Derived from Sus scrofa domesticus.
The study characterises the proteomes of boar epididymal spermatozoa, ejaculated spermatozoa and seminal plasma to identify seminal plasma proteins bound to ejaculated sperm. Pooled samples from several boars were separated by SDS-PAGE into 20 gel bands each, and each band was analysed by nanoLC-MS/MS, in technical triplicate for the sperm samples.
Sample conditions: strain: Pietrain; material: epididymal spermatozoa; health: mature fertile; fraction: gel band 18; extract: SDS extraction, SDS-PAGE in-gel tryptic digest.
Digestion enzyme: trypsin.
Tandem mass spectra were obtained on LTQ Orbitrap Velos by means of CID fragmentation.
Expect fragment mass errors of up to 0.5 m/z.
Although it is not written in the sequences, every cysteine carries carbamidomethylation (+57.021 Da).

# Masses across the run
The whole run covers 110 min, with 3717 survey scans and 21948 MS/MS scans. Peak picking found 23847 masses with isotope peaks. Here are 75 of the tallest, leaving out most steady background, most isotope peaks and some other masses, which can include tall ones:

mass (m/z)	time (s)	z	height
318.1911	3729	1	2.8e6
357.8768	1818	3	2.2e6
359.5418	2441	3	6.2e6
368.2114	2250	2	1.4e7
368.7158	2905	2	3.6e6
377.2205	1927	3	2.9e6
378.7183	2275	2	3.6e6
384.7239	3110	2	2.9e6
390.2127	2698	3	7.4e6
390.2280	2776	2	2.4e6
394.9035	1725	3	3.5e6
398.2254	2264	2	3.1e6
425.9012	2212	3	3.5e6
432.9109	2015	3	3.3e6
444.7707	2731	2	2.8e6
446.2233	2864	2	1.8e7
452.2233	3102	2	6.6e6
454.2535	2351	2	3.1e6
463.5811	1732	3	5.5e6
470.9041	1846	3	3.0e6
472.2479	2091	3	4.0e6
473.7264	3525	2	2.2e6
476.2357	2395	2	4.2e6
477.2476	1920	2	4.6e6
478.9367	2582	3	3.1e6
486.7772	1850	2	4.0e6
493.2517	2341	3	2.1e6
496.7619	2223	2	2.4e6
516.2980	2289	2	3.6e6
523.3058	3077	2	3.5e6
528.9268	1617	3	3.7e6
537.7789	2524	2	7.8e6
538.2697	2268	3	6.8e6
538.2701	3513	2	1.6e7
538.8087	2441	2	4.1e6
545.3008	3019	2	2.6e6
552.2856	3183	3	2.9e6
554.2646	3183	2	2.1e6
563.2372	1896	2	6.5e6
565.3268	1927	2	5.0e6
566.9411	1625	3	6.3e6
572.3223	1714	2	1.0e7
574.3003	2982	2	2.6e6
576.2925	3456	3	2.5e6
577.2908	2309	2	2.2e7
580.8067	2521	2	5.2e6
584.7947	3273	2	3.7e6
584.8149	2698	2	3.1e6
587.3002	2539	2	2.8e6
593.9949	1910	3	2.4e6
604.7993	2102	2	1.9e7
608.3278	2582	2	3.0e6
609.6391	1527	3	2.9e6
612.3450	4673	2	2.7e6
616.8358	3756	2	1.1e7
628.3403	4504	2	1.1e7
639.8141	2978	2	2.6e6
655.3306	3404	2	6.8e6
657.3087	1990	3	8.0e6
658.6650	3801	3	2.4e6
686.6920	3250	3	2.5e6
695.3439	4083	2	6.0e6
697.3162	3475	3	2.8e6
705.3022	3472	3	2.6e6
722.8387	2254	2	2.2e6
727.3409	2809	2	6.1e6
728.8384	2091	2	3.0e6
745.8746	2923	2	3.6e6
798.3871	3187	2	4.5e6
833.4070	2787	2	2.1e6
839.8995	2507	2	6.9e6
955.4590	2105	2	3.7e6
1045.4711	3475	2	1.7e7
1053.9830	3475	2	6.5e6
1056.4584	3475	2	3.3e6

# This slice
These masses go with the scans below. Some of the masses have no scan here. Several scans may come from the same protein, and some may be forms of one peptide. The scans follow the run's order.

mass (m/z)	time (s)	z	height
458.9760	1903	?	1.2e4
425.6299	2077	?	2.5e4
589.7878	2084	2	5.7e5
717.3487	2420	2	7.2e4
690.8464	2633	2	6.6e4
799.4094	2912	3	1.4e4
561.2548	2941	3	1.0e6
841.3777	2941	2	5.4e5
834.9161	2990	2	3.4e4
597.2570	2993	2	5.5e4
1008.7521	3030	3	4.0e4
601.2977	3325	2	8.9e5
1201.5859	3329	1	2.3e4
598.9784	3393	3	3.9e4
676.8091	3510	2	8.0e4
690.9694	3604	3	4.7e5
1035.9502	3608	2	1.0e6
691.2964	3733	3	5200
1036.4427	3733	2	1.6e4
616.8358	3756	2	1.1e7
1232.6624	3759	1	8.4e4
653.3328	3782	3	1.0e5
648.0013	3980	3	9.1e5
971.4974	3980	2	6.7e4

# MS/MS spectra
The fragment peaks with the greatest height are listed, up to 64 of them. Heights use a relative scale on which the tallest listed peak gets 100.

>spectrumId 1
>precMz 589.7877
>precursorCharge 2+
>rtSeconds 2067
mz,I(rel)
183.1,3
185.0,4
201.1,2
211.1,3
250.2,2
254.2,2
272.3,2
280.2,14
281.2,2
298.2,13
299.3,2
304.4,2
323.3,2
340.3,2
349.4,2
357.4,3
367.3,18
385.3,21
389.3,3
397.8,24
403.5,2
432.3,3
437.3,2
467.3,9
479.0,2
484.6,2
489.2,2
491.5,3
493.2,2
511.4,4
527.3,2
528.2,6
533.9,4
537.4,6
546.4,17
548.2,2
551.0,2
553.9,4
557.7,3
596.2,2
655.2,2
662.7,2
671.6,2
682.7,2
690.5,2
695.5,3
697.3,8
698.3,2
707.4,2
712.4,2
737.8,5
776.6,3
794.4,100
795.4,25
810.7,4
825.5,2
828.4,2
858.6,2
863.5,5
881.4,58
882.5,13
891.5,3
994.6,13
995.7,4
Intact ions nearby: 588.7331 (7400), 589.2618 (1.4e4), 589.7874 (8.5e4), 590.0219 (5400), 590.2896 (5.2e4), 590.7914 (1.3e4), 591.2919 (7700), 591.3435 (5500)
Putative peptide: SPLSPTEYER
Confidence: 0.99
Next best: none found
Explained peaks: b2 185.0 | b3-H2O 280.2 | b3 298.2 | b4-H2O 367.3 | b4 385.3 | y6²⁺ 397.8 | y3 467.3 | y9²⁺ 546.4 | y4 596.2 | y5 697.3 | y5 M+1 698.3 | b7 712.4 | y6 794.4 | y6 M+1 795.4 | y7 881.4 | y7 M+1 882.5 | y8 994.6 | y8 M+1 995.7

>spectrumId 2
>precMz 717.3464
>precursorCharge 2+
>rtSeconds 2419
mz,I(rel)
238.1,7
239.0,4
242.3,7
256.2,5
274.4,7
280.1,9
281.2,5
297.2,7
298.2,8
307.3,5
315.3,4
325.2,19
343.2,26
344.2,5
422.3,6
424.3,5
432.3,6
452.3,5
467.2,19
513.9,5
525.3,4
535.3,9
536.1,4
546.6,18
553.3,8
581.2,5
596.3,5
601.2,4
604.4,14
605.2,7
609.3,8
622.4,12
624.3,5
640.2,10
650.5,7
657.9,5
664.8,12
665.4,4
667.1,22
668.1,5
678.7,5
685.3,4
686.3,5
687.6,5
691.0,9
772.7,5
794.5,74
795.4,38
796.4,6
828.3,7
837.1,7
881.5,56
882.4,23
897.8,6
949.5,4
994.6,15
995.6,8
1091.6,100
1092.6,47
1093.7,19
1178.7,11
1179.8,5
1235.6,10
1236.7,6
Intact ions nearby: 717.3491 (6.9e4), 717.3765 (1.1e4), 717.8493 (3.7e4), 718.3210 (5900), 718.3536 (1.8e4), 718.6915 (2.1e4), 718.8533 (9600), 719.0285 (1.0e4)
Against scan 1, this peptide measures about 255.12 Da heavier. Shared peaks include that scan's y3, y4, y6, y7, y8 and y9²⁺. Moved by the same mass: scan 1's b3 to 553.3 (b6 here), b4 to 640.2 (b7 here).
Putative peptide: TPGSPLSPTEYER
Confidence: 0.99
Next best: none found
Explained peaks: b3-H2O 238.1 | b3 256.2 | a4 315.3 | b4-H2O 325.2 | b4 343.2 | b5-H2O 422.3 | y3 467.2 | b6-H2O 535.3 | y9²⁺ 546.6 | b6 553.3 | y4 596.3 | b7-H2O 622.4 | b7 640.2 | y12²⁺ 667.1 | y6 794.5 | y6 M+1 795.4 | y7 881.5 | y7 M+1 882.4 | b10-H2O 949.5 | y8 994.6 | y8 M+1 995.6 | y9 1091.6 | y9 M+1 1092.6 | y10 1178.7 | y10 M+1 1179.8 | y11 1235.6 | y11 M+1 1236.7

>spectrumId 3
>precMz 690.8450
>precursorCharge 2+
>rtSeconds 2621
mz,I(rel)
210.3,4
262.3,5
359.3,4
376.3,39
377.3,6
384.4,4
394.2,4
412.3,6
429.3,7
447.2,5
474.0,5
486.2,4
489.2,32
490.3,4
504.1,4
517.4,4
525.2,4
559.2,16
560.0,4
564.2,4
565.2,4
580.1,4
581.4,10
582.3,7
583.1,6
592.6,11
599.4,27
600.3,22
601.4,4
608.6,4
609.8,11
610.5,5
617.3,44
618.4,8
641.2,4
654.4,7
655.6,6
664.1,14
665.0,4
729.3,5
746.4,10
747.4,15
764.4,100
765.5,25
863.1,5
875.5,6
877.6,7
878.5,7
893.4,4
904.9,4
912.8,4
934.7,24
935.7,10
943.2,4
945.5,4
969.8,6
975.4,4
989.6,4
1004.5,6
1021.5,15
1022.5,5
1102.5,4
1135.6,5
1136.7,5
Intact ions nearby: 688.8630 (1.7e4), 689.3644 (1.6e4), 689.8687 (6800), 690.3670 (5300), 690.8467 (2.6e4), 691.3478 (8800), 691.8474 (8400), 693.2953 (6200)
Putative peptide: GSTNSGIFQINSR
Confidence: 0.99
Next best: none found
Explained peaks: y2 262.3 | y3 376.3 | y3 M+1 377.3 | b5-H2O 429.3 | b5 447.2 | b6-H2O 486.2 | y4 489.2 | y4 M+1 490.3 | b7-H2O or y5-H2O 599.4 | y11-H2O²⁺ 609.8 | y5 or b7 617.3 | b8-H2O or y6-H2O 746.4 | b8-NH3 or y6-NH3 747.4 | y6 764.4 | y6 M+1 765.5 | b9-NH3 875.5 | y7 877.6 | y8 934.7 | y8 M+1 935.7 | y9-NH3 1004.5 | y9 1021.5 | y9 M+1 1022.5 | b11-NH3 1102.5 | y10 1135.6

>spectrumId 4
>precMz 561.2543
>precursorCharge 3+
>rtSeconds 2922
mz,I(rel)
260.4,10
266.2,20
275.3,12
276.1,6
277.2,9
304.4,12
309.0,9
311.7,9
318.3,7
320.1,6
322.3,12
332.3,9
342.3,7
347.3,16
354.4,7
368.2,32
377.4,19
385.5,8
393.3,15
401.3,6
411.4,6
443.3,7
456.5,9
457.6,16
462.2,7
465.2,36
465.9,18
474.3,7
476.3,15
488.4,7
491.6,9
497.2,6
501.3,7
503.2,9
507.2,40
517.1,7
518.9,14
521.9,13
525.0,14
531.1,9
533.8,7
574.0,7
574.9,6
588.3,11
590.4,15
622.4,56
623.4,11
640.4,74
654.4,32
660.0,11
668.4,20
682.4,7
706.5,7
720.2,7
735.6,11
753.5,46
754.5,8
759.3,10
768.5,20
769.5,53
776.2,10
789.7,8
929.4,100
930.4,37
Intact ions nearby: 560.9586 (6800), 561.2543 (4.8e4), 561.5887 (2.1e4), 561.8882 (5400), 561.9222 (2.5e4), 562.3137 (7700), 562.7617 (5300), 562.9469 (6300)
Putative peptide: HLAACSLCDFCSLK
Confidence: 0.99
Next best: none found
Explained peaks: b5²⁺ 277.2 | b3 322.3 | y3 347.3 | b7-H2O²⁺ 368.2 | b7²⁺ 377.4 | b4 393.3 | b8²⁺ 457.6 | y7²⁺ 465.2 | y4 507.2 | y8²⁺ 521.9 | b10²⁺ 588.3 | b6-H2O 622.4 | b6-H2O M+1 623.4 | b6 640.4 | y5 654.4 | b11²⁺ 668.4 | b7 753.5 | b7 M+1 754.5 | b13²⁺ 768.5 | y6 769.5 | y7 929.4 | y7 M+1 930.4

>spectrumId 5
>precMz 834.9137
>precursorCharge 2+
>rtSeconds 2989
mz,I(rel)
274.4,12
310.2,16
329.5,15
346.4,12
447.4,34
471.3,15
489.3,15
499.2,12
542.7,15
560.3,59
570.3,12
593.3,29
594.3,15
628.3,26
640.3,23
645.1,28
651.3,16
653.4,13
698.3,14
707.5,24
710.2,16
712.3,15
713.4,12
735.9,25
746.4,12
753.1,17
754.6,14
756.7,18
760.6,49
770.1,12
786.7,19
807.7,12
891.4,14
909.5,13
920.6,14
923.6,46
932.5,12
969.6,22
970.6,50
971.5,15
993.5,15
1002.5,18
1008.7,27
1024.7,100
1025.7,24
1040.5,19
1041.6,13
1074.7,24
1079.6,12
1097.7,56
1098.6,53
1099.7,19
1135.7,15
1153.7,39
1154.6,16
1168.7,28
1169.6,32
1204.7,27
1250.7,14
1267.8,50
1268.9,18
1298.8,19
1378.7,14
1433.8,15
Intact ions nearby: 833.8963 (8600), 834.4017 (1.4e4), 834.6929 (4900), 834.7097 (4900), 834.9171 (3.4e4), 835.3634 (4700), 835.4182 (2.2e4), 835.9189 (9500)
Putative peptide: CLQNETYTVLTQAK
Confidence: 0.99
Next best: none found
Explained peaks: y3 346.4 | y4 447.4 | y5 560.3 | b5-NH3 628.3 | b6 746.4 | y7 760.6 | b7 909.5 | y8 923.6 | b8-NH3 993.5 | y9 1024.7 | y9 M+1 1025.7 | y10-H2O 1135.7 | y10 1153.7 | y10 M+1 1154.6 | b10-H2O 1204.7 | y11-NH3 1250.7 | y11 1267.8 | y11 M+1 1268.9 | y12-NH3 1378.7 | b12-H2O 1433.8

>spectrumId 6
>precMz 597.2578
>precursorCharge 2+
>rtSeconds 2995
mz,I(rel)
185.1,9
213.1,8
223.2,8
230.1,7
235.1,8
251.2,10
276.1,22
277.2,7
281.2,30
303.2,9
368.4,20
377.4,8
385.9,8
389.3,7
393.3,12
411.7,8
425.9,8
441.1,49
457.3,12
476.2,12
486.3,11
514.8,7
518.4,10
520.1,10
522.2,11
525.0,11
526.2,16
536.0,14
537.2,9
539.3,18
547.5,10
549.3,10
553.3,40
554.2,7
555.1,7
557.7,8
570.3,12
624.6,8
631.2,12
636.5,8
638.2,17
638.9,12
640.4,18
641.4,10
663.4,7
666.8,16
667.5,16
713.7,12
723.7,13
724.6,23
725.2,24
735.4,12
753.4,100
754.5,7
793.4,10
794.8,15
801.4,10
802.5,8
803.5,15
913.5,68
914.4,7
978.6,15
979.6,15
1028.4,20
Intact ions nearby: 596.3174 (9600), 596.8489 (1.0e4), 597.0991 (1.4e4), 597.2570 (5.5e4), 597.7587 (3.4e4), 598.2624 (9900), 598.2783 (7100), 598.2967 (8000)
Compared with scan 4, the neutral mass is about 488.24 Da lighter. The peaks in common include that scan's b4, b6, b7 and b7²⁺. Moved by the same mass: that scan's y6 to 281.2 (y2 here), y7 to 441.1 (y3 here).
Putative peptide: HLAACSLCDF
Confidence: 0.99
Next best: none found
Explained peaks: a2 223.2 | b2 251.2 | y2 281.2 | b7²⁺ 377.4 | b4 393.3 | y3 441.1 | b9²⁺ 514.8 | b5 553.3 | b6 640.4 | y5 641.4 | b7-H2O 735.4 | b7 753.4 | b7 M+1 754.5 | y6 801.4 | b8 913.5 | b8 M+1 914.4 | b9 1028.4

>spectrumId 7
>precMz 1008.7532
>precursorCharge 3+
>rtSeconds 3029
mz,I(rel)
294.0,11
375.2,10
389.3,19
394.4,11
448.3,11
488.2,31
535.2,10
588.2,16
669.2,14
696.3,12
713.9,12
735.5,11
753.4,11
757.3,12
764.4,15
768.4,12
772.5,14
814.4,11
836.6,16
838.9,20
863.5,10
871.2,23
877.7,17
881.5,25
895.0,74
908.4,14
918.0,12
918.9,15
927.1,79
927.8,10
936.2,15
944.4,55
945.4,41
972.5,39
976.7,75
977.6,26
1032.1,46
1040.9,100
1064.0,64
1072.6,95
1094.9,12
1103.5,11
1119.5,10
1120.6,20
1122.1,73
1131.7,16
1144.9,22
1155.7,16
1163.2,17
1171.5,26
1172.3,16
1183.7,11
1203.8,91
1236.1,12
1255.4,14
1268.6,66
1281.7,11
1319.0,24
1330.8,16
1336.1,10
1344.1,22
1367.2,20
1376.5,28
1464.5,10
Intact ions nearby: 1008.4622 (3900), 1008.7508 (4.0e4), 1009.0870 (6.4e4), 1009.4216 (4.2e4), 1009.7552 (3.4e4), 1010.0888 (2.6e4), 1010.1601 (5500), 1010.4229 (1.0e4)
Putative peptide: ICDTEYVQYPNYCAFKSQQCMM(+31.99)R
Confidence: 0.25
Next best: ICDTEYVQYPNYCAFKSQQCM(+31.99)MR - 0.10
Explained peaks under the best match: b3 389.3 | y5 757.3 | b6-H2O 764.4 | b7-H2O 863.5 | b7 881.5 | y21³⁺ or y14-H2O²⁺ 918.0 | y14²⁺ 927.1 | y7 972.5 | y16²⁺ 1072.6 | y17²⁺ 1122.1 | y18²⁺ 1203.8 | y20²⁺ 1319.0 | b21²⁺ 1344.1 | y21²⁺ 1376.5

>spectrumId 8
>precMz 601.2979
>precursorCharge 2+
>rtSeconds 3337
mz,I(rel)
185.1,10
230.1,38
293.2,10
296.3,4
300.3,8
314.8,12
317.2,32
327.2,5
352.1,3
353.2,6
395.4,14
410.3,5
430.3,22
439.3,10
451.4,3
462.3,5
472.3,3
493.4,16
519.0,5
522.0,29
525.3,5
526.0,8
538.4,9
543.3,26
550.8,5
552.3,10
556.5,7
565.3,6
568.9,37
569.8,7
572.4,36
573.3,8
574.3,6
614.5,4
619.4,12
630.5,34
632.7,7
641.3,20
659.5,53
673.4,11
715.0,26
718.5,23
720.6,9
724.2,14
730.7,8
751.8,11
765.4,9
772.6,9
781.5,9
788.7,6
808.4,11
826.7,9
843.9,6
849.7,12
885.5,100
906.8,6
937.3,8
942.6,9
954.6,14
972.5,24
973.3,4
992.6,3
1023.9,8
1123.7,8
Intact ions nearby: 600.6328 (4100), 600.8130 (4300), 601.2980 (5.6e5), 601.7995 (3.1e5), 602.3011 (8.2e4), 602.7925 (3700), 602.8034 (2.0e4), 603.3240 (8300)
Putative peptide: CSQPVSILSPN
Confidence: 0.99
Next best: none found
Explained peaks: y2 230.1 | y3-NH3 300.3 | y3 317.2 | y4 430.3 | y5-H2O 525.3 | y5 543.3 | b5 572.4 | b5 M+1 573.3 | y6 630.5 | b6-H2O 641.3 | b6 659.5 | b7 772.6 | y8 826.7 | b8 885.5 | y9 954.6 | b9 972.5

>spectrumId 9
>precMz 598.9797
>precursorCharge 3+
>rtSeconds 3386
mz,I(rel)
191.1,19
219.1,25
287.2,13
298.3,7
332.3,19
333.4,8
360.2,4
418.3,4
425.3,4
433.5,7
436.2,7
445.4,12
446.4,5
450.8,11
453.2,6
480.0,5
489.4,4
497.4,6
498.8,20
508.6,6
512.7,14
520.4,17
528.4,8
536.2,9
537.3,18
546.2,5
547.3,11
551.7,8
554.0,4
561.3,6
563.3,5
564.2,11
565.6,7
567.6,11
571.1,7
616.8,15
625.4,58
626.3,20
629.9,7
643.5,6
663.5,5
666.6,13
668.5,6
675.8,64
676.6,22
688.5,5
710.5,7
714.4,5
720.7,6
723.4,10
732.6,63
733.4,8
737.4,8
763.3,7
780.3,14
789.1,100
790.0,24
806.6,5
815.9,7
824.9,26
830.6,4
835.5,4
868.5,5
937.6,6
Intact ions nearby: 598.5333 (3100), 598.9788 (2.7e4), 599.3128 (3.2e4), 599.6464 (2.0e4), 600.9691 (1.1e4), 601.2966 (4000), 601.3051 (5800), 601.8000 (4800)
Putative peptide: FALLTPTWKAETTCR
Confidence: 0.99
Next best: none found
Explained peaks: a2 191.1 | b2 219.1 | b3 332.3 | y3-H2O 418.3 | y7²⁺ 433.5 | y3 436.2 | b4 445.4 | b4 M+1 446.4 | y4-NH3 or y13-H2O³⁺ 520.4 | b5-H2O 528.4 | y4 537.3 | b10²⁺ 565.6 | y10²⁺ 625.4 | b11²⁺ 629.9 | b6 643.5 | y5 666.6 | y11²⁺ 675.8 | y12-H2O²⁺ 723.4 | y12²⁺ 732.6 | y6 737.4 | y13²⁺ 789.1 | y14²⁺ 824.9

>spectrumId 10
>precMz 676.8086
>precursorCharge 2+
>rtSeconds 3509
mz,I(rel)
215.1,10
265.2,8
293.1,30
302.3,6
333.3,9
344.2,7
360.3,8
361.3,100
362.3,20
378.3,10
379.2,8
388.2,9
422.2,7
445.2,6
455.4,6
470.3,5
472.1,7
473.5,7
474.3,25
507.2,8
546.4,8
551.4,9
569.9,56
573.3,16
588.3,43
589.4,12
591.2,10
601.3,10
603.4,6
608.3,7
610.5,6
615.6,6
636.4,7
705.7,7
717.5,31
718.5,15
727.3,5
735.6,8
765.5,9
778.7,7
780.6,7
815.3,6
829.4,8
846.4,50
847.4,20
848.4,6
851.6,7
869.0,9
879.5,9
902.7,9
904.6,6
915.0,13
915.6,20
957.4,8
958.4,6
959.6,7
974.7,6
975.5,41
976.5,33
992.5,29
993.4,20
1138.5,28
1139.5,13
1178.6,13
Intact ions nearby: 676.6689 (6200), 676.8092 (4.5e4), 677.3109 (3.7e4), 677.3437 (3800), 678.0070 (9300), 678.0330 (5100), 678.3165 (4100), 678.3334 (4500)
Putative peptide: DVYEEENIWR
Confidence: 0.99
Next best: none found
Explained peaks: b2 215.1 | y2-NH3 344.2 | b3-H2O 360.3 | y2 361.3 | y2 M+1 362.3 | b3 378.3 | y3 474.3 | b4 507.2 | y8²⁺ 569.9 | y4 588.3 | y4 M+1 589.4 | a5 608.3 | b5 636.4 | y5 717.5 | y5 M+1 718.5 | y6-NH3 829.4 | y6 846.4 | y6 M+1 847.4 | b7 879.5 | y7-H2O 957.4 | y7 975.5 | b8 992.5 | b8 M+1 993.4 | y8 1138.5 | y8 M+1 1139.5 | b9 1178.6

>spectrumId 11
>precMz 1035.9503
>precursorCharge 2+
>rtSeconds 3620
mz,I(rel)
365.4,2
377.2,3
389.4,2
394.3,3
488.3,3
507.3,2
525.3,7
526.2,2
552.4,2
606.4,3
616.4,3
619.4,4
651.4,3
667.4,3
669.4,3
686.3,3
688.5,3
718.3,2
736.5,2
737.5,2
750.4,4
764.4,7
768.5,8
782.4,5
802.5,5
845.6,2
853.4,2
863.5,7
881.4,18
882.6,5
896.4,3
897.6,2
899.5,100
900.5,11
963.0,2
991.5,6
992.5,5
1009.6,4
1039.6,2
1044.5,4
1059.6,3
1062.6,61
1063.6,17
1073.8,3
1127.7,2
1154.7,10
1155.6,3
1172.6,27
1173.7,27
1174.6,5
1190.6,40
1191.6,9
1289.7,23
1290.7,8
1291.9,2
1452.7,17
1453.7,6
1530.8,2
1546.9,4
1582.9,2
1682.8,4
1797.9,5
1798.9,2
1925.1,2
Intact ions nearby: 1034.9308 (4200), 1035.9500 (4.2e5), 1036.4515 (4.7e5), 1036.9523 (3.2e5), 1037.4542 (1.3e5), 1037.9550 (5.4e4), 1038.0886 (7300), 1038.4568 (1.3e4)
Putative peptide: ICDTEYVQYPNYCAFK
Confidence: 0.99
Next best: none found
Explained peaks: y3 365.4 | b3 389.4 | y4-H2O 507.3 | y4 525.3 | y4 M+1 526.2 | b5 619.4 | y5 688.5 | b6-H2O 764.4 | b6 782.4 | y6 802.5 | a7 853.4 | b7-H2O 863.5 | b7 881.4 | b7 M+1 882.6 | y7 899.5 | y7 M+1 900.5 | b8-H2O 991.5 | b8 1009.6 | y8-H2O 1044.5 | y8 1062.6 | y8 M+1 1063.6 | b9-H2O 1154.7 | b9 1172.6 | y9 1190.6 | y9 M+1 1191.6 | y10 1289.7 | y10 M+1 1290.7 | y11 1452.7 | y11 M+1 1453.7 | y13 1682.8 | y14 1797.9 | y14 M+1 1798.9

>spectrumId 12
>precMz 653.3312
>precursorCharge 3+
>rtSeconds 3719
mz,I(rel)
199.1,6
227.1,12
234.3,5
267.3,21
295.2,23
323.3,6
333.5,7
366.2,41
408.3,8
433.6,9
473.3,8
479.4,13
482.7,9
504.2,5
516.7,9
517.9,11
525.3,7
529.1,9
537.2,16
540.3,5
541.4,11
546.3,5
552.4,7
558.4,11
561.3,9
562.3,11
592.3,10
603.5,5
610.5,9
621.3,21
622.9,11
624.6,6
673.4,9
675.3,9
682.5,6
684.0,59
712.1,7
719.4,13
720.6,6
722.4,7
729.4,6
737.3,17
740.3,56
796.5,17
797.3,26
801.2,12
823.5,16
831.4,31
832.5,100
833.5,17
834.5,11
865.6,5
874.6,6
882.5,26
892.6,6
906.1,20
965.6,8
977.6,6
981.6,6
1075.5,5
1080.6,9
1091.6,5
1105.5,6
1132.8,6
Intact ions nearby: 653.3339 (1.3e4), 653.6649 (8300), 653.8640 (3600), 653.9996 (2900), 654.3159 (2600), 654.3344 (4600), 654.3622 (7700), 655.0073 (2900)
Compared with scan 9, the neutral mass is about 163.05 Da heavier. Shared peaks include that scan's y4, y6 and y7²⁺. Moved by the same mass, divided by the ion's charge: scan 9's y14²⁺ to 906.1 (y15²⁺ here).
Putative peptide: FFALLTPTW(+15.99)KAETTCR
Confidence: 0.60
Next best: FFALLTP(+15.99)TWKAETTCR - 0.15
Explained peaks under the best match: a2 267.3 | b2 295.2 | b3 366.2 | y7²⁺ 433.6 | b4 479.4 | y4 537.2 | b5 592.3 | y11²⁺ 684.0 | y6-H2O 719.4 | y6 737.3 | y12²⁺ 740.3 | y13²⁺ 797.3 | y14-H2O²⁺ 823.5 | y14²⁺ 832.5 | y7 865.6 | b15²⁺ 892.6 | y15²⁺ 906.1

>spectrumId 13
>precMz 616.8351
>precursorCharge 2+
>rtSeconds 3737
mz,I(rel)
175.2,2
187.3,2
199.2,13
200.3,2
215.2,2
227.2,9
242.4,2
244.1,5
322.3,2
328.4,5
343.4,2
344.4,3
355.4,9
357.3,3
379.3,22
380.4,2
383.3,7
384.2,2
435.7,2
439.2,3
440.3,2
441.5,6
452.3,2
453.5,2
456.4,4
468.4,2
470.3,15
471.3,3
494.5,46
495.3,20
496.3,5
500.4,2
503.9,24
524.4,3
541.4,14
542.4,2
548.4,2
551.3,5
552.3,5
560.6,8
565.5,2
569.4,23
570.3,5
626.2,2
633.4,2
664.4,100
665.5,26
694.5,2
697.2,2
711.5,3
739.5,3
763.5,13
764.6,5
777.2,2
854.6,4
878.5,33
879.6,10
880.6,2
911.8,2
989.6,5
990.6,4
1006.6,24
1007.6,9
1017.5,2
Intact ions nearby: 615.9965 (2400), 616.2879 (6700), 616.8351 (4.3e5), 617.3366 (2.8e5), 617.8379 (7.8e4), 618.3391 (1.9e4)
Putative peptide: LLQDVGLDGFR
Confidence: 0.99
Next best: none found
Explained peaks: y1 175.2 | a2 199.2 | b2 227.2 | y2 322.3 | b3 355.4 | y3 379.3 | y3 M+1 380.4 | b4-H2O 452.3 | b4 470.3 | b4 M+1 471.3 | y4 494.5 | y9²⁺ 503.9 | a5 541.4 | y10²⁺ 560.6 | b5 569.4 | b5 M+1 570.3 | y6 664.4 | y6 M+1 665.5 | a7 711.5 | b7 739.5 | y7 763.5 | y7 M+1 764.6 | b8 854.6 | y8 878.5 | y8 M+1 879.6 | y9-NH3 989.6 | y9-NH3 M+1 990.6 | y9 1006.6 | y9 M+1 1007.6

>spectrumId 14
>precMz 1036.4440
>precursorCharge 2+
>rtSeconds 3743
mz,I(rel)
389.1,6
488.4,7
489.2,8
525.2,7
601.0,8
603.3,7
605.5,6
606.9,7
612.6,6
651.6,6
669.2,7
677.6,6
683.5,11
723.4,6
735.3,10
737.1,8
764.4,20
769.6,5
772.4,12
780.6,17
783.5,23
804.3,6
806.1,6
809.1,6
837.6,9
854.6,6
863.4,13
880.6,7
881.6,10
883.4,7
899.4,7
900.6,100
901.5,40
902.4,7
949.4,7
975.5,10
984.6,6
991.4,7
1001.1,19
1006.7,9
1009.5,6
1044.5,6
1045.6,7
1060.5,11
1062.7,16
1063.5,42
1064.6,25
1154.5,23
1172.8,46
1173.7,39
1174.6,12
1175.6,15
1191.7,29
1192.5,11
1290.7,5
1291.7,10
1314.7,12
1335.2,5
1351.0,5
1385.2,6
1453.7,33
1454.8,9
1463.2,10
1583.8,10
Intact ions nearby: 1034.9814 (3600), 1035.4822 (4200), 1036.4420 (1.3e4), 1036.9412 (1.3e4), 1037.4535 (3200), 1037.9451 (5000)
Relative to scan 11, this peptide measures about 0.99 Da heavier. The peaks in common include that scan's b3, b7, b8 and b9.
Putative peptide: ICDTEYVQYPN(+0.98)YCAFK
Confidence: 0.90
Next best: none found
Explained peaks: b3 389.1 | b6-H2O 764.4 | b7-H2O 863.4 | b7 881.6 | y7-NH3 883.4 | y7 900.6 | y7 M+1 901.5 | b8-H2O 991.4 | b8 1009.5 | y8-H2O 1045.6 | y8 1063.5 | y8 M+1 1064.6 | b9-H2O 1154.5 | b9 1172.8 | b9 M+1 1173.7 | y9 1191.7 | y9 M+1 1192.5 | y10 1290.7 | y11 1453.7 | y11 M+1 1454.8

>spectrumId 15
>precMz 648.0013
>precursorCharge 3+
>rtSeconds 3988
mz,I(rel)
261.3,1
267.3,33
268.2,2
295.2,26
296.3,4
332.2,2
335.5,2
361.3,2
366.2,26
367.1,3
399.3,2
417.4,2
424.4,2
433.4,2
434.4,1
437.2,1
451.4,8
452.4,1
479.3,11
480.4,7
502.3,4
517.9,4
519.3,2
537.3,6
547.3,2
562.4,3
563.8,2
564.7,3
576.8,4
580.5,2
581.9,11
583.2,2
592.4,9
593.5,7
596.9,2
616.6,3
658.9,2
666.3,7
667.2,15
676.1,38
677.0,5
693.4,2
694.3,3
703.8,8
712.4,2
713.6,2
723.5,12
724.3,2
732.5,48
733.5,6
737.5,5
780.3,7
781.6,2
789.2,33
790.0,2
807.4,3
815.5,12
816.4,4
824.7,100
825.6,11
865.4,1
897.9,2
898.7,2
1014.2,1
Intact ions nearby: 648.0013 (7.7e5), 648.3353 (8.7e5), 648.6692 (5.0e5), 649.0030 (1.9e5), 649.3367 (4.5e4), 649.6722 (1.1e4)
Relative to scan 9, the neutral mass is about 147.06 Da heavier. Recurring here: scan 9's y4, y5, y6, y11²⁺, y12²⁺, y13²⁺ and y14²⁺. Moved by the same mass, divided by the ion's charge: scan 9's b2 to 366.2 (b3 here), b3 to 479.3 (b4 here), b4 to 592.4 (b5 here), b11²⁺ to 703.8 (b12²⁺ here).
Putative peptide: FFALLTPTWKAETTCR
Confidence: 0.99
Next best: none found
Explained peaks: a2 267.3 | b2 295.2 | b3 366.2 | b3 M+1 367.1 | b4 479.3 | y4 537.3 | y9²⁺ 576.8 | b5 592.4 | y5 666.3 | y11-H2O²⁺ or y11-NH3²⁺ 667.2 | y11²⁺ 676.1 | b6 693.4 | b12²⁺ 703.8 | y12-H2O²⁺ 723.5 | y12²⁺ 732.5 | y6 737.5 | y13²⁺ 789.2 | y14-H2O²⁺ 815.5 | y14²⁺ 824.7 | y15²⁺ 897.9

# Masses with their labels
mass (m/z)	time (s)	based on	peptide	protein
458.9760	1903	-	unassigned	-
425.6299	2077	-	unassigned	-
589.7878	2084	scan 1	SPLSPTEYER	ACRBP
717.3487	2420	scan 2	TPGSPLSPTEYER	ACRBP
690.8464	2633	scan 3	GSTNSGIFQINSR	SPACA3
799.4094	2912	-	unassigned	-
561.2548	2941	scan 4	HLAACSLCDFCSLK	ACRBP
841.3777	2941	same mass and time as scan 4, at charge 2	HLAACSLCDFCSLK	ACRBP
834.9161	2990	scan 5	CLQNETYTVLTQAK	ACRBP
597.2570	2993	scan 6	HLAACSLCDF	ACRBP
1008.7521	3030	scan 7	ICDTEYVQYPNYCAFKSQQCMM(+31.99)R (only a guess)	ACRBP, if the peptide is right
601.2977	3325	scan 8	CSQPVSILSPN	ACRBP
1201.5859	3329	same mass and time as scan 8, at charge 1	CSQPVSILSPN	ACRBP
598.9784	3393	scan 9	FALLTPTWKAETTCR	ACRBP
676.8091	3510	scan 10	DVYEEENIWR	ACRBP
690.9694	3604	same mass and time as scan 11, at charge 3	ICDTEYVQYPNYCAFK	ACRBP
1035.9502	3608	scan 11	ICDTEYVQYPNYCAFK	ACRBP
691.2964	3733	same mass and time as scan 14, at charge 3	ICDTEYVQYPN(+0.98)YCAFK	ACRBP
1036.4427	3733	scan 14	ICDTEYVQYPN(+0.98)YCAFK	ACRBP
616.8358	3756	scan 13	LLQDVGLDGFR	SPACA3
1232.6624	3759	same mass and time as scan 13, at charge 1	LLQDVGLDGFR	SPACA3
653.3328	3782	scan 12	FFALLTPTW(+15.99)KAETTCR (uncertain)	ACRBP, if the peptide is right
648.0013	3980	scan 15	FFALLTPTWKAETTCR	ACRBP
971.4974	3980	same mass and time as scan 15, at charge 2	FFALLTPTWKAETTCR	ACRBP

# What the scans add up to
- Scans 1, 2, 4, 5, 6, 8, 9, 10, 11, 14 and 15: 10 peptides of Acrosin-binding protein (ACRBP, Q29016). These scans cover residues 33-61, 123-133, 296-305, 364-377, 472-487 and 505-518 of its 539 residues. Scans 7 and 12 may belong here too.
- Scans 3 and 13: 2 peptides of Sperm acrosome membrane-associated protein 3 (SPACA3, A0A8D0NQ40). These scans cover residues 46-56 and 84-96 of its 163 residues.